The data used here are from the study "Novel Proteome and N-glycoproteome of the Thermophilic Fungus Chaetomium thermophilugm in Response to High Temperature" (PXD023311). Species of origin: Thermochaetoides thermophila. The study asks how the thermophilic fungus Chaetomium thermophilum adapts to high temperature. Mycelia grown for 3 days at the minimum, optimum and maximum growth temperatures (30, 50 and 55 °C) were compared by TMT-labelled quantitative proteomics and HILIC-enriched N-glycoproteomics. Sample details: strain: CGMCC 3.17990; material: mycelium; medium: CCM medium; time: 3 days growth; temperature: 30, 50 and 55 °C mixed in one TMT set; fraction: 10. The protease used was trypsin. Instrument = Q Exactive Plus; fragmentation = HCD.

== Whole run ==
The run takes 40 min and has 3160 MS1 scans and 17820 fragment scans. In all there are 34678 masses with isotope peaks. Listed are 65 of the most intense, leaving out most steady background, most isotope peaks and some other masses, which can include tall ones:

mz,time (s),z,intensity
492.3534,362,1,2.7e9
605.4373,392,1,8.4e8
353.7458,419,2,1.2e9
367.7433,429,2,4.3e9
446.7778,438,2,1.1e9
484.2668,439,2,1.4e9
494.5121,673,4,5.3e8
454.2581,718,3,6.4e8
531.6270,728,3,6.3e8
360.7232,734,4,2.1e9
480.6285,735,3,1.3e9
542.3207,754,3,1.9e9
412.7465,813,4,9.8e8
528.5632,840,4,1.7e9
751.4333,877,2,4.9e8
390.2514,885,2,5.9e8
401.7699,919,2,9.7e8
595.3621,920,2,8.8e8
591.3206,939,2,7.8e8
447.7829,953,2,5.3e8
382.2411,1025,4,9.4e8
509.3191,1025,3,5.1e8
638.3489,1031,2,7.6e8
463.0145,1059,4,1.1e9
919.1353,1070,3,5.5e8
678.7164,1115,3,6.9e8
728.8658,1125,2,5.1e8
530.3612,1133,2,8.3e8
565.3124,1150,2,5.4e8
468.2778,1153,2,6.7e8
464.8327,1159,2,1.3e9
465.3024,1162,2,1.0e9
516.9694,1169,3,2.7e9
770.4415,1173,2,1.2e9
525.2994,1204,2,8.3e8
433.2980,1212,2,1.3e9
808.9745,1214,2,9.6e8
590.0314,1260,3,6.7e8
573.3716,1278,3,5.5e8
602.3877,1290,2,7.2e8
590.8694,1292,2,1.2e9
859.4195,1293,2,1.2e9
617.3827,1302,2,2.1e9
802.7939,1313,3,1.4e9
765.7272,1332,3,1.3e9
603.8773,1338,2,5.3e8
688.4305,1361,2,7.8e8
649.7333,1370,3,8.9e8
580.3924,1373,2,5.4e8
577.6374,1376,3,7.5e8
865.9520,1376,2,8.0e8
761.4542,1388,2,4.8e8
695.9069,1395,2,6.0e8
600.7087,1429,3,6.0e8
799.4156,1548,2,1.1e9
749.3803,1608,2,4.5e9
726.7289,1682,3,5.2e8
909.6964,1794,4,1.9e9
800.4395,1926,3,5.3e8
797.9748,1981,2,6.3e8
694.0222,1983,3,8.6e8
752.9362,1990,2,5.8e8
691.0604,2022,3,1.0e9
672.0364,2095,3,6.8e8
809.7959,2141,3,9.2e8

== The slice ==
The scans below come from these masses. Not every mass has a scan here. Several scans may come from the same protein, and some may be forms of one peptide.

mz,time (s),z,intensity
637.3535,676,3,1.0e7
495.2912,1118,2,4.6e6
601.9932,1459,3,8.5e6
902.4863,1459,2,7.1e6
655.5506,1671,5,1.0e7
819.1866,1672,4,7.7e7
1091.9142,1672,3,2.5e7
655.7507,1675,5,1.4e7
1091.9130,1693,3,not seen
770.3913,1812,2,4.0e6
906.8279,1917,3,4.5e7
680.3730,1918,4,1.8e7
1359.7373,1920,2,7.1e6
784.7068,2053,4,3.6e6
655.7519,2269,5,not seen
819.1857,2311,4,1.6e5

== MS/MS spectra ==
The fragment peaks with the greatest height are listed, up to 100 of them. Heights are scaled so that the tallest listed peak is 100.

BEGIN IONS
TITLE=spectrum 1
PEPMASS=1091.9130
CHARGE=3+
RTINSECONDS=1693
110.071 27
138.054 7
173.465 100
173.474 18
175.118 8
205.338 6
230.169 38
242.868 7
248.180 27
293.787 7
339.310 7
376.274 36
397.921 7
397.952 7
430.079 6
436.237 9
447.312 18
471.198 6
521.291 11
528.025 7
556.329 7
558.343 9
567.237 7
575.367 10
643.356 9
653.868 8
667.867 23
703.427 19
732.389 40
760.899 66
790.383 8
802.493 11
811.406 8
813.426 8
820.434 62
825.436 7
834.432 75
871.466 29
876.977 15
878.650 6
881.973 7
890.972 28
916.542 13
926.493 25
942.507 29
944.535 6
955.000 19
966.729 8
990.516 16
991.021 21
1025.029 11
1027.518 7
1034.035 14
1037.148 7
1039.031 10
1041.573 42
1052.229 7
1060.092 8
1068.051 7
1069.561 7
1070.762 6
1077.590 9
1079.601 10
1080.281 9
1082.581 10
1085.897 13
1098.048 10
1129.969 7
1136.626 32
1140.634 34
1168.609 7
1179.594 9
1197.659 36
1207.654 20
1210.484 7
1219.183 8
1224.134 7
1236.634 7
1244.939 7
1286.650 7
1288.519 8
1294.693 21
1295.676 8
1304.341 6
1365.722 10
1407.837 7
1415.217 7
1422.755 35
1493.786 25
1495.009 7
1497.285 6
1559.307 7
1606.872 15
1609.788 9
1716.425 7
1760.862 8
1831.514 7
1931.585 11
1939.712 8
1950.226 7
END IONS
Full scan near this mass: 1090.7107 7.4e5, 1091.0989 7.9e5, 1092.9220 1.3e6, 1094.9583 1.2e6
ID: [+229.1629]-GPTASLDAVVGHEGFLAGASAGYNVQQAK[+229.1629] [0.95]
Explained peaks: 834.432 is b15²⁺; 760.899 is b14²⁺; 1041.573 is b9; 732.389 is b13²⁺; 230.169 is whole tag; 1197.659 is b11; 376.274 is y1; 1422.755 is y12; 1140.634 is b10; 1136.626 is y8; 942.507 is b8; 871.466 is b7; 890.972 is b16²⁺; 110.071 is immonium H; 926.493 is b17²⁺; 1493.786 is y13; 667.867 is b12²⁺; 991.021 is b19²⁺ isotope; 1294.693 is y10; 1207.654 is y9; 703.427 is y4; 955.000 is b18²⁺; 447.312 is y2; 990.516 is b19²⁺; 1606.872 is y14; 1034.035 is b20²⁺; 916.542 is y6; 1085.897 is precursor-H2O³⁺; 802.493 is y5; 1025.029 is b20-H2O²⁺; 1039.031 is y18²⁺; 1365.722 is y11; 1079.601 is y7; 575.367 is y3; 1098.048 is b22²⁺; 558.343 is y3-NH3; 643.356 is b5; 1179.594 is b23²⁺; 1069.561 is b21²⁺; 1236.634 is b24²⁺; 556.329 is b4; 881.973 is b16-H2O²⁺; 825.436 is b15-H2O²⁺; 471.198 is internal-HEGF

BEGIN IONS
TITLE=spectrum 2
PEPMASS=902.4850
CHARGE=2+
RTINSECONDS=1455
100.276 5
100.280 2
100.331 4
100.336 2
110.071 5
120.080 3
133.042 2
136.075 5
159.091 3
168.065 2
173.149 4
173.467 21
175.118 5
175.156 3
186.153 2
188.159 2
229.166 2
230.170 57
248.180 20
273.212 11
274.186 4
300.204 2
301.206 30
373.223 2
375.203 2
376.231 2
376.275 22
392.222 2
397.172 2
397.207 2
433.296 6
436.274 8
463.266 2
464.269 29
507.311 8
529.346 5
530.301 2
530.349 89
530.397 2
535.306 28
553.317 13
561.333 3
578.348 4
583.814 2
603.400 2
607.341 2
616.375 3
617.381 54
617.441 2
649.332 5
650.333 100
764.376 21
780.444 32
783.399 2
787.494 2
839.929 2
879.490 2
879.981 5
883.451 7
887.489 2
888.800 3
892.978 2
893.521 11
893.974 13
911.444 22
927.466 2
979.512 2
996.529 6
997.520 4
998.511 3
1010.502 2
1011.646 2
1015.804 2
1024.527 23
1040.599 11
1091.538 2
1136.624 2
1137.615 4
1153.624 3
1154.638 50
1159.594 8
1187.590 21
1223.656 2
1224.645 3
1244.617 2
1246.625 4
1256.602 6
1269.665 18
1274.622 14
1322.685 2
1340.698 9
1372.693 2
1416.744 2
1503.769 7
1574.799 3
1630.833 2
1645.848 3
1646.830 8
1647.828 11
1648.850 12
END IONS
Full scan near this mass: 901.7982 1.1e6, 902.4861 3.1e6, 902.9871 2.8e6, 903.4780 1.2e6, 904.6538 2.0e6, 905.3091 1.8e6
ID: [+229.1629]-AYAN[+0.9840]NFLYSPGK[+229.1629] [0.99]
Explained peaks: 650.333 is b4; 530.349 is y3; 230.170 is whole tag; 617.381 is y4; 1154.638 is y8; 780.444 is y5; 301.206 is b1; 464.269 is b2; 535.306 is b3; 1024.527 is b7; 376.275 is y1; 911.444 is b6; 764.376 is b5; 1187.590 is b8; 1269.665 is y9; 1274.622 is b9; 893.974 is precursor-NH3²⁺; 893.521 is y6; 1040.599 is y7; 273.212 is a1; 1340.698 is y10; 1159.594 is a8; 507.311 is a3; 436.274 is a2; 1503.769 is y11; 883.451 is a6; 996.529 is a7; 433.296 is y2; 1256.602 is b9-H2O; 136.075 is immonium Y; 1137.615 is y8-NH3; 1246.625 is a9; 120.080 is immonium F; 375.203 is internal-NFL; 1136.624 is y8-H2O; 1322.685 is y10-H2O

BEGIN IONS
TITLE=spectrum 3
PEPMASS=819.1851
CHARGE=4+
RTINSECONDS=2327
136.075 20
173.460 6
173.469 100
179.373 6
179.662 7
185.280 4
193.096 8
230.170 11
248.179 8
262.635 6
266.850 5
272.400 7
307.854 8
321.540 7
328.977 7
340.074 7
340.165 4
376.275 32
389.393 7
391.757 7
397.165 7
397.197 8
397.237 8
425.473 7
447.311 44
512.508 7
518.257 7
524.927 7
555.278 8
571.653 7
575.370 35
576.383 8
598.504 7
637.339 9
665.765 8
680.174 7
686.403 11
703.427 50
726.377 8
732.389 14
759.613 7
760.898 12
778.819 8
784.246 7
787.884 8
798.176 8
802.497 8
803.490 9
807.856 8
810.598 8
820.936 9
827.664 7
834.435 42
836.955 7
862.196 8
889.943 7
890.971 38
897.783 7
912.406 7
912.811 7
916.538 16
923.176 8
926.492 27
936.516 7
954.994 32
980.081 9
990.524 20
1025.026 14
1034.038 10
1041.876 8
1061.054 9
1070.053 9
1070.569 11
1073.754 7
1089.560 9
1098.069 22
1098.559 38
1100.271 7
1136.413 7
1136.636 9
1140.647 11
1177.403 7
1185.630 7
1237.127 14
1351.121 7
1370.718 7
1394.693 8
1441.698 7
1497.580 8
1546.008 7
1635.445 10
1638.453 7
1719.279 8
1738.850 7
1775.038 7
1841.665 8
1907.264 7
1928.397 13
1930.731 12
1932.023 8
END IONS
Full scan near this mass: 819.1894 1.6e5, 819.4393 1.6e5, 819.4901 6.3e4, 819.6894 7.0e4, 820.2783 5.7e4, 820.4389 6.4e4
The same neutral mass as scan 1, at another charge, but 11 min later. Recurring here: scan 1's b22²⁺, y1, y2, y3, y4, y5, y6 and y8.
ID: [+229.1629]-GPTASLDAVVGHEGFLAGASAGYNVQQAK[+229.1629] [0.98]
Explained peaks: 703.427 is y4; 447.311 is y2; 834.435 is b15²⁺; 890.971 is b16²⁺; 575.370 is y3; 376.275 is y1; 954.994 is b18²⁺; 926.492 is b17²⁺; 1098.069 is b22²⁺; 990.524 is b19²⁺; 136.075 is immonium Y; 916.538 is y6; 1025.026 is b20-H2O²⁺; 732.389 is b13²⁺; 760.898 is b14²⁺; 1140.647 is b10; 686.403 is y4-NH3; 230.170 is whole tag; 1034.038 is b20²⁺; 1136.636 is y8; 802.497 is y5

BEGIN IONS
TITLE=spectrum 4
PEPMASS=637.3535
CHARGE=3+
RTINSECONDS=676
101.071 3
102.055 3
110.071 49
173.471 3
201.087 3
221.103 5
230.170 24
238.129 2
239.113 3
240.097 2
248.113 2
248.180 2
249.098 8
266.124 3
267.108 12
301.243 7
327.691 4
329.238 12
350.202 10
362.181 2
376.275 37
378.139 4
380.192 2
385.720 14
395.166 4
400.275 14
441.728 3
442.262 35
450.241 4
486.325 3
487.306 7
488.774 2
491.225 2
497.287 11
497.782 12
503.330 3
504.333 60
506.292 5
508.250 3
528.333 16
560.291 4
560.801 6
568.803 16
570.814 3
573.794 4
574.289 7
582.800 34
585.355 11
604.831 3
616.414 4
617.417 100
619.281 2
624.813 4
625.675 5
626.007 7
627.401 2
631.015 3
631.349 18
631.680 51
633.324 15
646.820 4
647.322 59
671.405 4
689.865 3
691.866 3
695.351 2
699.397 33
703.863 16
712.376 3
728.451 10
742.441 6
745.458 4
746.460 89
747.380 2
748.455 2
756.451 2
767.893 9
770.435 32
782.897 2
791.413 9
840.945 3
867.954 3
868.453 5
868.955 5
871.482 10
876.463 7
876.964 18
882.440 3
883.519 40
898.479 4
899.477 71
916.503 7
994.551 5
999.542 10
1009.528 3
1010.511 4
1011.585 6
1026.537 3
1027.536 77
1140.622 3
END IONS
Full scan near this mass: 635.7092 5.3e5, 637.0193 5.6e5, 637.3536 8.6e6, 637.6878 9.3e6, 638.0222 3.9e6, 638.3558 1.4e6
ID: [+229.1629]-VAQGNAEQHELQK[+229.1629] [0.99]
Explained peaks: 617.417 is y3; 746.460 is y4; 1027.536 is b8; 899.477 is b7; 504.333 is y2; 647.322 is b10²⁺; 631.680 is precursor-NH3³⁺; 110.071 is immonium H; 883.519 is y5; 376.275 is y1; 442.262 is y5²⁺; 582.800 is b9²⁺; 699.397 is b5; 770.435 is b6; 230.170 is whole tag; 631.349 is precursor-H2O³⁺; 528.333 is b3; 703.863 is b11²⁺; 400.275 is b2; 497.782 is y6-NH3²⁺; 329.238 is b1; 267.108 is internal-HE; 585.355 is b4; 497.287 is y6-H2O²⁺; 871.482 is a7; 999.542 is a8; 728.451 is y4-H2O; 791.413 is y12²⁺; 767.893 is b12²⁺; 249.098 is internal-HE-H2O; 301.243 is a1; 487.306 is y2-NH3; 574.289 is b9-NH3²⁺; 742.441 is a6; 1011.585 is y6; 994.551 is y6-NH3; 506.292 is y6²⁺; 1010.511 is b8-NH3; 671.405 is a5; 395.166 is internal-EQH; 573.794 is b9-H2O²⁺; 1140.622 is y7; 691.866 is y10²⁺; 239.113 is internal-HE-CO; 201.087 is internal-AE; 266.124 is internal-QH; 101.071 is immonium Q; 570.814 is y7²⁺; 486.325 is y2-H2O; 1009.528 is b8-H2O; 102.055 is immonium E; 508.250 is internal-QHEL; 747.380 is y11-NH3²⁺; 782.897 is y12-NH3²⁺; 362.181 is internal-HEL-H2O; 380.192 is internal-HEL; 238.129 is internal-QH-CO; 695.351 is b11-NH3²⁺

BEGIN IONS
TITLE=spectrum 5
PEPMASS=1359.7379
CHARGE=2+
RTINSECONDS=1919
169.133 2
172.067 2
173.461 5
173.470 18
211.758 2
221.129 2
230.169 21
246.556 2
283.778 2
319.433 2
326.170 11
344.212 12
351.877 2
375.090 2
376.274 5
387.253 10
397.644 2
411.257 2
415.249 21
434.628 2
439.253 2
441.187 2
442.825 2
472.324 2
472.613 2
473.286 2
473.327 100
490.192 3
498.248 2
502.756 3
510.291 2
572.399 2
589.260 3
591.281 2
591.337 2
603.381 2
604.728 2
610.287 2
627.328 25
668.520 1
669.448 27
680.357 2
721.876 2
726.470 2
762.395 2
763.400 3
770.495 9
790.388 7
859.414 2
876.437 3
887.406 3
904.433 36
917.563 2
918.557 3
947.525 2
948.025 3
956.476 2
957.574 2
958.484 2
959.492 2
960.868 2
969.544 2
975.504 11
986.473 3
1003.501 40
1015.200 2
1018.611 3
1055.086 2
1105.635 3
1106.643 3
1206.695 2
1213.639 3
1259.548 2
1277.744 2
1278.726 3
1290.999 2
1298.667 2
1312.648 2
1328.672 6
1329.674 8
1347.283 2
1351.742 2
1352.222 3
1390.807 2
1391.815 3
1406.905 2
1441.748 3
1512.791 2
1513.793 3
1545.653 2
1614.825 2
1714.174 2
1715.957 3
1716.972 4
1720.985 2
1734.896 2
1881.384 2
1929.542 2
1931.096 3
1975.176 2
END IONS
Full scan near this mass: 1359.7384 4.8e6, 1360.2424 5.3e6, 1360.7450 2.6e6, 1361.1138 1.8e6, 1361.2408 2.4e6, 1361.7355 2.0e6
ID: [+229.1629]-NAPDYNVPIDIATSTFTPVPK[+229.1629] [0.99]
Explained peaks: 473.327 is y2; 1003.501 is b7; 904.433 is b6; 669.448 is y4; 627.328 is b4; 415.249 is b2; 230.169 is whole tag; 344.212 is b1; 975.504 is a7; 326.170 is internal-PID; 387.253 is a2; 770.495 is y5; 1329.674 is b10 isotope; 790.388 is b5; 1328.672 is b10; 376.274 is y1; 589.260 is internal-PDYNV; 986.473 is b7-NH3; 1213.639 is b9; 1106.643 is y8 isotope; 1441.748 is b11; 1105.635 is y8; 490.192 is internal-PDYN; 887.406 is b6-NH3; 876.437 is a6; 1018.611 is y7; 917.563 is y6; 439.253 is internal-PIDI; 510.291 is internal-PIDIA; 1206.695 is y9; 572.399 is y3; 1512.791 is b12; 1390.807 is y11; 762.395 is a5

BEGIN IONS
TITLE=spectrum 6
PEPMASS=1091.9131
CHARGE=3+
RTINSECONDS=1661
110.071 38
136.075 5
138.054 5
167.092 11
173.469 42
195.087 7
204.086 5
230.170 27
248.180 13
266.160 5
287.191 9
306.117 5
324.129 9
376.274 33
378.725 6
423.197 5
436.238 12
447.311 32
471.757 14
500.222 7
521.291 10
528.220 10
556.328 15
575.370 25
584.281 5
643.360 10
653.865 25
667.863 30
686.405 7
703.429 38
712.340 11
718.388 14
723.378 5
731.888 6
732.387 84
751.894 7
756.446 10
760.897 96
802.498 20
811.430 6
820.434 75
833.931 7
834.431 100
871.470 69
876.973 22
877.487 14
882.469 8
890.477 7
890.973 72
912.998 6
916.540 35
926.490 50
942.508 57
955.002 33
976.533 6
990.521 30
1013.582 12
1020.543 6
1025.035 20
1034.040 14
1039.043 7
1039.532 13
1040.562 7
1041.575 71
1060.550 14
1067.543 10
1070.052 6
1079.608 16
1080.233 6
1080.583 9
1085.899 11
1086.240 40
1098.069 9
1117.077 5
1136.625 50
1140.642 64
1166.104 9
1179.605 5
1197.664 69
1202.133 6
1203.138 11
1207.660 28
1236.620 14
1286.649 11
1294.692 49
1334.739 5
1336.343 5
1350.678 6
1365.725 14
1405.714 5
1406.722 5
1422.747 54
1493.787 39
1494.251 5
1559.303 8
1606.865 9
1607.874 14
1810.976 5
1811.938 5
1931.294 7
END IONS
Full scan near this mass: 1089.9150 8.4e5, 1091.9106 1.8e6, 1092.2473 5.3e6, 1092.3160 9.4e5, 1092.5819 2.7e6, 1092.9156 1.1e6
The same precursor as scan 1. The peaks in common include that scan's y8, y9, y10, y11, y12, y13, y14 and y18²⁺.
ID: [+229.1629]-GPTASLDAVVGHEGFLAGASAGYNVQQAK[+229.1629] [0.99]
Explained peaks: 834.431 is b15²⁺; 760.897 is b14²⁺; 732.387 is b13²⁺; 890.973 is b16²⁺; 1041.575 is b9; 1197.664 is b11; 871.470 is b7; 1140.642 is b10; 942.508 is b8; 1422.747 is y12; 1136.625 is y8; 926.490 is b17²⁺; 1294.692 is y10; 1086.240 is precursor-NH3³⁺; 1493.787 is y13; 110.071 is immonium H; 703.429 is y4; 916.540 is y6; 376.274 is y1; 955.002 is b18²⁺; 447.311 is y2; 990.521 is b19²⁺; 667.863 is b12²⁺; 1207.660 is y9; 230.170 is whole tag; 575.370 is y3; 802.498 is y5; 1025.035 is b20-H2O²⁺; 1079.608 is y7; 556.328 is b4; 1236.620 is b24²⁺; 1365.725 is y11; 1034.040 is b20²⁺; 1607.874 is y14 isotope; 1060.550 is b21-H2O²⁺; 1013.582 is a9; 1085.899 is precursor-H2O³⁺; 167.092 is internal-GH-CO; 756.446 is b6; 643.360 is b5; 1067.543 is y19²⁺; 1606.865 is y14; 324.129 is internal-GHE; 1098.069 is b22²⁺; 287.191 is b1; 751.894 is b14-H2O²⁺; 195.087 is internal-GH; 1039.043 is y18²⁺; 686.405 is y4-NH3; 1202.133 is y22²⁺; 1117.077 is y20²⁺; 1405.714 is y12-NH3; 1406.722 is y12-NH3 isotope; 723.378 is b13-H2O²⁺; 1179.605 is b23²⁺; 423.197 is internal-VGHE; 306.117 is internal-GHE-H2O; 1810.976 is y16; 136.075 is immonium Y

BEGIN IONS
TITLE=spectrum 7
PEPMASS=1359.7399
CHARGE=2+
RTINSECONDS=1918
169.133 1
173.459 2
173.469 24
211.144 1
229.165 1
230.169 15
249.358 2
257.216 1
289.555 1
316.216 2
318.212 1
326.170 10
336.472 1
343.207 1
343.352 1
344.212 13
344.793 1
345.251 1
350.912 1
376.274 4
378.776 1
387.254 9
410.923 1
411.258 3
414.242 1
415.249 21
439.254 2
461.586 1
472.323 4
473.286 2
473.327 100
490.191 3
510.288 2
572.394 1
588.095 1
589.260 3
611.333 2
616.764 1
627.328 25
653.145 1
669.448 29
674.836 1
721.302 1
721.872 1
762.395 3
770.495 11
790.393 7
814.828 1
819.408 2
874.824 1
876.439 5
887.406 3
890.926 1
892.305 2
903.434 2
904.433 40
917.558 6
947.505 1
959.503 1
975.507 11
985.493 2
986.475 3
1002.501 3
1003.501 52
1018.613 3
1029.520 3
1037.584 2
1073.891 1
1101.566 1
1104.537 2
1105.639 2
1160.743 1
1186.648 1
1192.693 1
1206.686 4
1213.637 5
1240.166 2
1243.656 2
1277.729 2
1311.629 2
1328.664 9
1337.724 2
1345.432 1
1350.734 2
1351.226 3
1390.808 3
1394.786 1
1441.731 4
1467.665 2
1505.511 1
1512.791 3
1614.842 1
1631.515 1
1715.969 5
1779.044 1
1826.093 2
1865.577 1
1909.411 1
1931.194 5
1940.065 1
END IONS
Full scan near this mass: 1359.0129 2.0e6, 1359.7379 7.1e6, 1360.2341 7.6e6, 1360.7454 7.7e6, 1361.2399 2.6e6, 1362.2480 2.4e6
The same precursor as scan 5 and at about the same time. Recurring here: that scan's y3, y4, y5, y6, y7, y8, y9 and y11.
ID: [+229.1629]-NAPDYNVPIDIATSTFTPVPK[+229.1629] [0.99]
Explained peaks: 473.327 is y2; 1003.501 is b7; 904.433 is b6; 669.448 is y4; 627.328 is b4; 415.249 is b2; 230.169 is whole tag; 344.212 is b1; 770.495 is y5; 975.507 is a7; 326.170 is internal-PID; 1328.664 is b10; 387.254 is a2; 790.393 is b5; 917.558 is y6; 1715.969 is y14; 1213.637 is b9; 876.439 is a6; 376.274 is y1; 1206.686 is y9; 762.395 is a5; 1351.226 is precursor-NH3²⁺; 1512.791 is b12; 986.475 is b7-NH3; 589.260 is internal-PDYNV; 1390.808 is y11; 1018.613 is y7; 887.406 is b6-NH3; 490.191 is internal-PDYN; 439.254 is internal-PIDI; 1105.639 is y8; 1311.629 is b10-NH3; 985.493 is b7-H2O; 510.288 is internal-PIDIA; 1277.729 is y10; 1350.734 is precursor-H2O²⁺; 611.333 is internal-PIDIAT; 316.216 is a1; 572.394 is y3; 211.144 is internal-PI

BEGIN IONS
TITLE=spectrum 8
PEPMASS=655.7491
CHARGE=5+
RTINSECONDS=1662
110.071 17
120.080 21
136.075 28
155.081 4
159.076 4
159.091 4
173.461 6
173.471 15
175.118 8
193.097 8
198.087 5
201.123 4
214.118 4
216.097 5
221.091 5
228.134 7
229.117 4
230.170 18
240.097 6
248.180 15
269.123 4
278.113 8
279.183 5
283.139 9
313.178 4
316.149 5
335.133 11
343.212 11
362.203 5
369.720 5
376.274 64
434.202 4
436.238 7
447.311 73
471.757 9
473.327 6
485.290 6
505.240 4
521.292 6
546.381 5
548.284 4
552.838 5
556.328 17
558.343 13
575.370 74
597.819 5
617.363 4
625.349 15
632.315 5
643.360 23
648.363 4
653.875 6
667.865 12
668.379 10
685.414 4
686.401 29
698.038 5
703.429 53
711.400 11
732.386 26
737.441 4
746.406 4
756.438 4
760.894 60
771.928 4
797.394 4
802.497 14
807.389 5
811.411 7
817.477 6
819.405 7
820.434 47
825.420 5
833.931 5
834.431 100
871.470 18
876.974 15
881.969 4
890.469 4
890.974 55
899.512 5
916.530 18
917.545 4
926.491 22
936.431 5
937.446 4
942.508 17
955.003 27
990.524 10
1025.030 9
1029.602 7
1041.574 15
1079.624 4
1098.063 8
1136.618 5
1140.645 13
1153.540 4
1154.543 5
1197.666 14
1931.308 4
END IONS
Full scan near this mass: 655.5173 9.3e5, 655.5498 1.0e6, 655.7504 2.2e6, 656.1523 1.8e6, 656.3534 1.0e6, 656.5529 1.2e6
ID: [+229.1629]-GPTASLDAVVGHEGFLAGASAGYNVQQAK[+229.1629] isolated at M+1 [0.99]
Explained peaks: 834.431 is b15²⁺; 575.370 is y3; 447.311 is y2; 376.274 is y1; 760.894 is b14²⁺; 890.974 is b16²⁺; 703.429 is y4; 686.401 is y4-NH3; 136.075 is immonium Y; 955.003 is b18²⁺; 732.386 is b13²⁺; 643.360 is b5; 926.491 is b17²⁺; 120.080 is immonium F; 230.170 is whole tag; 871.470 is b7; 942.508 is b8; 556.328 is b4; 110.071 is immonium H; 1041.574 is b9; 625.349 is b5-H2O; 1197.666 is b11; 802.497 is y5; 558.343 is y3-NH3; 1140.645 is b10; 667.865 is b12²⁺; 335.133 is internal-GYN; 990.524 is b19²⁺; 1025.030 is b20-H2O²⁺; 193.097 is internal-GY-CO; 1098.063 is b22²⁺; 278.113 is internal-YN; 228.134 is internal-VQ; 485.290 is b3; 216.097 is internal-GAS; 825.420 is b15-H2O²⁺; 221.091 is internal-GY; 316.149 is internal-SLD; 1136.618 is y8; 198.087 is internal-GAS-H2O; 899.512 is y6-NH3; 159.076 is internal-AS; 505.240 is internal-YNVQ; 201.123 is internal-SL; 685.414 is y4-H2O; 434.202 is internal-GYNV; 756.438 is b6; 881.969 is b16-H2O²⁺; 229.117 is internal-LD; 214.118 is internal-NV

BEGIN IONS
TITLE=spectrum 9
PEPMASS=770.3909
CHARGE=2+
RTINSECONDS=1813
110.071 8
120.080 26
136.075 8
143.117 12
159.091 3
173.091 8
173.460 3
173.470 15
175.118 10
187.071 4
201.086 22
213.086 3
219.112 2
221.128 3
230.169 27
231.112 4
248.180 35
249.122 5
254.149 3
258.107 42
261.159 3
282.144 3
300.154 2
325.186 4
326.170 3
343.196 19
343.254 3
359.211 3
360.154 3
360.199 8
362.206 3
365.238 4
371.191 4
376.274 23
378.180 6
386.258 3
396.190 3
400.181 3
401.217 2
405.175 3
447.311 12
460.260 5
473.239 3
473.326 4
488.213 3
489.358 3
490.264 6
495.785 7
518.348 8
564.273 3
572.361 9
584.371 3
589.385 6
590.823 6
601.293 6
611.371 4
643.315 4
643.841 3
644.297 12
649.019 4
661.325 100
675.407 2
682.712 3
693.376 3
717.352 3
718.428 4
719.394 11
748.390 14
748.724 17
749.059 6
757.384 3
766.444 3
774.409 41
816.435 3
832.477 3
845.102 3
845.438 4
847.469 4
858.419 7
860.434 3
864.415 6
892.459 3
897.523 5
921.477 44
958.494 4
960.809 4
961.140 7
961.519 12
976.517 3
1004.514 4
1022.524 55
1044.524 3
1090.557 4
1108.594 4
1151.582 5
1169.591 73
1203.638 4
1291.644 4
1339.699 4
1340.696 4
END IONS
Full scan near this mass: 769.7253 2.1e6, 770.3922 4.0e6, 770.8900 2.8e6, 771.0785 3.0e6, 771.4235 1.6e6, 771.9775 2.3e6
ID: AEGIFTFLPSSQSR [0.99]
Explained peaks: 661.325 is y6; 1169.591 is y10; 1022.524 is y9; 921.477 is y8; 258.107 is b3; 774.409 is y7; 120.080 is immonium F; 201.086 is b2; 343.196 is a4; 644.297 is y6-NH3; 175.118 is y1; 173.091 is a2; 378.180 is internal-FTF-H2O; 601.293 is b6-H2O; 249.122 is internal-FT; 1151.582 is y10-H2O; 371.191 is b4; 958.494 is b9-H2O; 1340.696 is y12 isotope; 643.315 is y6-H2O; 1339.699 is y12; 231.112 is internal-FT-H2O; 1004.514 is y9-H2O; 187.071 is internal-EG; 757.384 is y7-NH3; 261.159 is internal-IF; 976.517 is b9; 564.273 is y5; 221.128 is internal-FT-CO; 396.190 is internal-FTF; 282.144 is internal-EGI-H2O; 362.206 is internal-IFT; 400.181 is internal-PSSQ; 300.154 is internal-EGI

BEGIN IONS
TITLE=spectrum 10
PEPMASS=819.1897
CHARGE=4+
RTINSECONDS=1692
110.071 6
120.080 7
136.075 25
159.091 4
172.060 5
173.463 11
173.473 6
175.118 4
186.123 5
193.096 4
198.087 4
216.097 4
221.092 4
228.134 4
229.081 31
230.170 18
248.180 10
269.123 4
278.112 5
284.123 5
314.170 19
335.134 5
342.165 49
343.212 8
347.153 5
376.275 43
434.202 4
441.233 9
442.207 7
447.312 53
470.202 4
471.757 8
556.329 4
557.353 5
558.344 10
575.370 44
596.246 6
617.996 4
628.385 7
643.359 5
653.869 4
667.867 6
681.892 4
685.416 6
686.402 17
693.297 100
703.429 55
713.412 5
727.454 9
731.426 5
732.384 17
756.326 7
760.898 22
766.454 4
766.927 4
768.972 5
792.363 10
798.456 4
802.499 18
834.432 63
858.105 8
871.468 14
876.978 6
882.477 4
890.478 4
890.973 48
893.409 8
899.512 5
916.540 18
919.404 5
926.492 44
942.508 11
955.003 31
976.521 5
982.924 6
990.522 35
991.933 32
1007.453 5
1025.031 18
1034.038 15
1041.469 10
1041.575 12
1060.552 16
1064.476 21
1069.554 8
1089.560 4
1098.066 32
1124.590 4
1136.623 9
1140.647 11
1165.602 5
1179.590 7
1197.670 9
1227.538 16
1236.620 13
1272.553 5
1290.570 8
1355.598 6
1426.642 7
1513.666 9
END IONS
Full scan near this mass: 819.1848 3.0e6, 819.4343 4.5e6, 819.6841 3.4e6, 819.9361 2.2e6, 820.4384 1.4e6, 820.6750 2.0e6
The same neutral mass as scan 6, in a different charge state. Shared peaks include scan 6's b24²⁺, y1, y2, y3, y4, y5, y6 and y8.
ID: [+229.1629]-GPTASLDAVVGHEGFLAGASAGYNVQQAK[+229.1629] [0.90]
Explained peaks: 834.432 is b15²⁺; 703.429 is y4; 447.312 is y2; 890.973 is b16²⁺; 575.370 is y3; 926.492 is b17²⁺; 376.275 is y1; 990.522 is b19²⁺; 1098.066 is b22²⁺; 955.003 is b18²⁺; 136.075 is immonium Y; 760.898 is b14²⁺; 230.170 is whole tag; 802.499 is y5; 1025.031 is b20-H2O²⁺; 916.540 is y6; 686.402 is y4-NH3; 732.384 is b13²⁺; 1060.552 is b21-H2O²⁺; 1034.038 is b20²⁺; 871.468 is b7; 1236.620 is b24²⁺; 1041.575 is b9; 942.508 is b8; 1140.647 is b10; 558.344 is y3-NH3; 1136.623 is y8; 1197.670 is b11; 1069.554 is b21²⁺; 120.080 is immonium F; 1179.590 is b23²⁺; 110.071 is immonium H; 685.416 is y4-H2O; 667.867 is b12²⁺; 278.112 is internal-YN; 335.134 is internal-GYN; 643.359 is b5; 899.512 is y6-NH3; 198.087 is internal-GAS-H2O; 228.134 is internal-VQ; 556.329 is b4; 216.097 is internal-GAS; 193.096 is internal-GY-CO; 221.092 is internal-GY; 434.202 is internal-GYNV

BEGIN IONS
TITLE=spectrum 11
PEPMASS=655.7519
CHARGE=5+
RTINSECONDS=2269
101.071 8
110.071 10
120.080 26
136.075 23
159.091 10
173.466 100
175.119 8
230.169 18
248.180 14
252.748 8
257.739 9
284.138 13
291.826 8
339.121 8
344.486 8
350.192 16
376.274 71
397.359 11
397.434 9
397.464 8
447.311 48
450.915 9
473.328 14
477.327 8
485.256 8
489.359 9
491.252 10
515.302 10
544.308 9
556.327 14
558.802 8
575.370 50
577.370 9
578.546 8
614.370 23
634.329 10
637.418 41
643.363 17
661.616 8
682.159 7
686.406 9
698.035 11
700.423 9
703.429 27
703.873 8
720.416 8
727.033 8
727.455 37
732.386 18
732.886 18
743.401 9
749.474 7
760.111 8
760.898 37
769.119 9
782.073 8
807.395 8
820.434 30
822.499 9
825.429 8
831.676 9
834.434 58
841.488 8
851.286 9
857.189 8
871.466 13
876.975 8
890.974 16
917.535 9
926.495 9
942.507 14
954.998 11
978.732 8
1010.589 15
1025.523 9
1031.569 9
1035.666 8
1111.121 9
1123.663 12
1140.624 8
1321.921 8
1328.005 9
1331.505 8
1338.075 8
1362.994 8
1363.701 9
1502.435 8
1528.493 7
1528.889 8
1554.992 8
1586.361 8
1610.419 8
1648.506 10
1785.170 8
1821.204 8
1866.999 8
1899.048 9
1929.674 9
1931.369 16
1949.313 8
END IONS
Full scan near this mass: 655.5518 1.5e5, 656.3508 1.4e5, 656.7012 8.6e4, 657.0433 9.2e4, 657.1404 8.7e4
ID: [+229.1629]-GPTASLDAVVGHEGFLAGASAGYNVQQAK[+229.1629] isolated at M+1 [0.90] / [+229.1629]-GPTASLDAVVGHEGFLAGASAGYN[+0.9840]VQQAK[+229.1629] [0.05]
Either deamidation, or the instrument picked a heavier isotope.
Explained peaks (first sequence): 376.274 is y1; 834.434 is b15²⁺; 575.370 is y3; 447.311 is y2; 760.898 is b14²⁺; 703.429 is y4; 120.080 is immonium F; 136.075 is immonium Y; 732.886 is b13²⁺ isotope; 230.169 is whole tag; 732.386 is b13²⁺; 643.363 is b5; 890.974 is b16²⁺; 942.507 is b8; 556.327 is b4; 871.466 is b7; 954.998 is b18²⁺; 110.071 is immonium H; 926.495 is b17²⁺; 686.406 is y4-NH3; 101.071 is immonium Q; 825.429 is b15-H2O²⁺

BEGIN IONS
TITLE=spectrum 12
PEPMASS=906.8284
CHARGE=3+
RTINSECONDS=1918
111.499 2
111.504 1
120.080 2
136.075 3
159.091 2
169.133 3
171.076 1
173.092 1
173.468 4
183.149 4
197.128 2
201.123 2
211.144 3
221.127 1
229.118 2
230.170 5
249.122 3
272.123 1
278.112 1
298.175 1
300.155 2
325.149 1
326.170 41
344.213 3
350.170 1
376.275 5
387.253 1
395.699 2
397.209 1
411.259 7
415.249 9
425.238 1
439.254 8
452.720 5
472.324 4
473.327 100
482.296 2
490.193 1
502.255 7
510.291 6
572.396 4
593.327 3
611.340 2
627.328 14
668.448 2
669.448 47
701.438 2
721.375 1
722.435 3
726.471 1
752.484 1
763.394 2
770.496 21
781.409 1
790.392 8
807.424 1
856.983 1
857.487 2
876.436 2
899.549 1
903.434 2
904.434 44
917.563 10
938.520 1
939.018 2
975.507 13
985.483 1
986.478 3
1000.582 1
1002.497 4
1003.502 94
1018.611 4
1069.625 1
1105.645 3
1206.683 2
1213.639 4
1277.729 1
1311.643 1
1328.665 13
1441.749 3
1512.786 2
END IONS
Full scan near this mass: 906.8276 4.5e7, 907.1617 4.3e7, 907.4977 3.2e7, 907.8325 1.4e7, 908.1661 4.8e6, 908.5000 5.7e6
Same neutral mass as scan 7, in a different charge state and at about the same time. Shared peaks include that scan's y3, y4, y5, y6, y7, y8, y9 and y10.
ID: [+229.1629]-NAPDYNVPIDIATSTFTPVPK[+229.1629] [0.99]
Explained peaks: 473.327 is y2; 1003.502 is b7; 669.448 is y4; 904.434 is b6; 326.170 is internal-PID; 770.496 is y5; 627.328 is b4; 975.507 is a7; 1328.665 is b10; 917.563 is y6; 415.249 is b2; 439.254 is internal-PIDI; 790.392 is b5; 510.291 is internal-PIDIA; 230.170 is whole tag; 376.275 is y1; 1213.639 is b9; 572.396 is y3; 183.149 is internal-PI-CO; 1018.611 is y7; 169.133 is internal-VP-CO; 136.075 is immonium Y; 1441.749 is b11; 1105.645 is y8; 211.144 is internal-PI; 986.478 is b7-NH3; 249.122 is internal-TF; 344.213 is b1; 1512.786 is b12; 611.340 is internal-PIDIAT; 876.436 is a6; 197.128 is internal-VP; 229.118 is internal-ID; 120.080 is immonium F; 1206.683 is y9; 300.155 is internal-DIA; 201.123 is internal-ID-CO; 278.112 is internal-YN; 387.253 is a2; 221.127 is internal-TF-CO; 298.175 is internal-TPV; 985.483 is b7-H2O; 899.549 is y6-H2O; 173.092 is internal-AT; 350.170 is internal-TFT; 1277.729 is y10; 490.193 is internal-PDYN; 425.238 is internal-VPID; 752.484 is y5-H2O; 1311.643 is b10-NH3

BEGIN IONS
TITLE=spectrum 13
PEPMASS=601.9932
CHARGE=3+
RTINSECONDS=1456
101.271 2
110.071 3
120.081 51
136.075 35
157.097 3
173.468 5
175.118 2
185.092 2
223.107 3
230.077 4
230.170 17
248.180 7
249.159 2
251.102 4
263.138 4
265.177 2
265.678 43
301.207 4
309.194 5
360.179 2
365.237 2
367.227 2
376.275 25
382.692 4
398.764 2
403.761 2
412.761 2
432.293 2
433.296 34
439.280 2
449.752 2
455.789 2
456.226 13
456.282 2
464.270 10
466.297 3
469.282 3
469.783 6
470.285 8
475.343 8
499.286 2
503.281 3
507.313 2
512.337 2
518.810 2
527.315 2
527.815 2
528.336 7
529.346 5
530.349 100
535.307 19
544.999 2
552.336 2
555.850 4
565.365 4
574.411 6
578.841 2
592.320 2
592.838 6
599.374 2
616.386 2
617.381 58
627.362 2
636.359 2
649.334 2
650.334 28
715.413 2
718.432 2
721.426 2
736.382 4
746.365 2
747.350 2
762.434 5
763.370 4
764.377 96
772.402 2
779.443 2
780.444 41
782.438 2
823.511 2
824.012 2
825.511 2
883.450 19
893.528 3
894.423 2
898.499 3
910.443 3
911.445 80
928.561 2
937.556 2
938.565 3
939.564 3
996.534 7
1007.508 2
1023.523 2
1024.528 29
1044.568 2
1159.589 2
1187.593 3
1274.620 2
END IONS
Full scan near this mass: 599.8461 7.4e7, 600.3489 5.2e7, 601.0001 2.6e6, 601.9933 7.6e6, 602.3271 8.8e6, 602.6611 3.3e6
Same neutral mass as scan 2, at another charge and at about the same time. The peaks in common include that scan's b8, b9, y1, y2, y3, y4, y5 and y6.
ID: [+229.1629]-AYAN[+0.9840]NFLYSPGK[+229.1629] [0.99]
Explained peaks: 530.349 is y3; 764.377 is b5; 911.445 is b6; 617.381 is y4; 120.081 is immonium F; 265.678 is y3²⁺; 780.444 is y5; 136.075 is immonium Y; 433.296 is y2; 1024.528 is b7; 650.334 is b4; 376.275 is y1; 535.307 is b3; 883.450 is a6; 230.170 is whole tag; 464.270 is b2; 996.534 is a7; 309.194 is y4²⁺; 762.434 is y5-H2O; 301.207 is b1; 230.077 is internal-N[+0.9840]N; 736.382 is a5; 251.102 is internal-YS; 1187.593 is b8; 157.097 is internal-SP-CO; 893.528 is y6; 223.107 is internal-YS-CO; 747.350 is b5-NH3; 185.092 is internal-SP; 599.374 is y4-H2O; 746.365 is b5-H2O; 512.337 is y3-H2O; 1007.508 is b7-NH3; 894.423 is b6-NH3; 1159.589 is a8; 1274.620 is b9; 507.313 is a3

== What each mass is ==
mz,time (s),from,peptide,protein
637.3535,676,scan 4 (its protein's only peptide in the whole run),[+229.1629]-VAQGNAEQHELQK[+229.1629],SWR1-complex protein 3 domain-containing protein (G0S2Q0) (rests on one peptide)
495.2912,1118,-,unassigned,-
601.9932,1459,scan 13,[+229.1629]-AYAN[+0.9840]NFLYSPGK[+229.1629],"NADH dehydrogenase [ubiquinone] iron-sulfur protein 4, mitochondrial (G0S3Y7)"
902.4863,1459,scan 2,[+229.1629]-AYAN[+0.9840]NFLYSPGK[+229.1629],"NADH dehydrogenase [ubiquinone] iron-sulfur protein 4, mitochondrial (G0S3Y7)"
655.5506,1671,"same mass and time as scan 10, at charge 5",[+229.1629]-GPTASLDAVVGHEGFLAGASAGYNVQQAK[+229.1629],Mitochondrial outer membrane protein porin (G0SEB1)
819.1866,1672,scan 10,[+229.1629]-GPTASLDAVVGHEGFLAGASAGYNVQQAK[+229.1629],Mitochondrial outer membrane protein porin (G0SEB1)
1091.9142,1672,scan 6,[+229.1629]-GPTASLDAVVGHEGFLAGASAGYNVQQAK[+229.1629],Mitochondrial outer membrane protein porin (G0SEB1)
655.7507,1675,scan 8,[+229.1629]-GPTASLDAVVGHEGFLAGASAGYNVQQAK[+229.1629] isolated at M+1,Mitochondrial outer membrane protein porin (G0SEB1)
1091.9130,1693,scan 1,[+229.1629]-GPTASLDAVVGHEGFLAGASAGYNVQQAK[+229.1629],Mitochondrial outer membrane protein porin (G0SEB1)
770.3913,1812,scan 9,AEGIFTFLPSSQSR,Mitochondrial outer membrane protein porin (G0SEB1)
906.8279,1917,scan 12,[+229.1629]-NAPDYNVPIDIATSTFTPVPK[+229.1629],"NADH dehydrogenase [ubiquinone] iron-sulfur protein 4, mitochondrial (G0S3Y7)"
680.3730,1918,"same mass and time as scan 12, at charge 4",[+229.1629]-NAPDYNVPIDIATSTFTPVPK[+229.1629],"NADH dehydrogenase [ubiquinone] iron-sulfur protein 4, mitochondrial (G0S3Y7)"
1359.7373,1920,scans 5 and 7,[+229.1629]-NAPDYNVPIDIATSTFTPVPK[+229.1629],"NADH dehydrogenase [ubiquinone] iron-sulfur protein 4, mitochondrial (G0S3Y7)"
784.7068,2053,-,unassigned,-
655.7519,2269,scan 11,[+229.1629]-GPTASLDAVVGHEGFLAGASAGYNVQQAK[+229.1629] isolated at M+1,Mitochondrial outer membrane protein porin (G0SEB1)
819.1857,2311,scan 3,[+229.1629]-GPTASLDAVVGHEGFLAGASAGYNVQQAK[+229.1629],Mitochondrial outer membrane protein porin (G0SEB1)

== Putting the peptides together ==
- Scans 1, 3, 6, 8, 9, 10 and 11: 2 peptides of Mitochondrial outer membrane protein porin (CTHT_0063120, G0SEB1, Chaetomium thermophilum). These scans cover residues 96-109 and 133-161 of its 283 residues.
- Scans 2, 5, 7, 12 and 13: 2 peptides of NADH dehydrogenase [ubiquinone] iron-sulfur protein 4, mitochondrial (CTHT_0039340, G0S3Y7, Chaetomium thermophilum). These scans cover residues 59-79 and 192-203 of its 210 residues.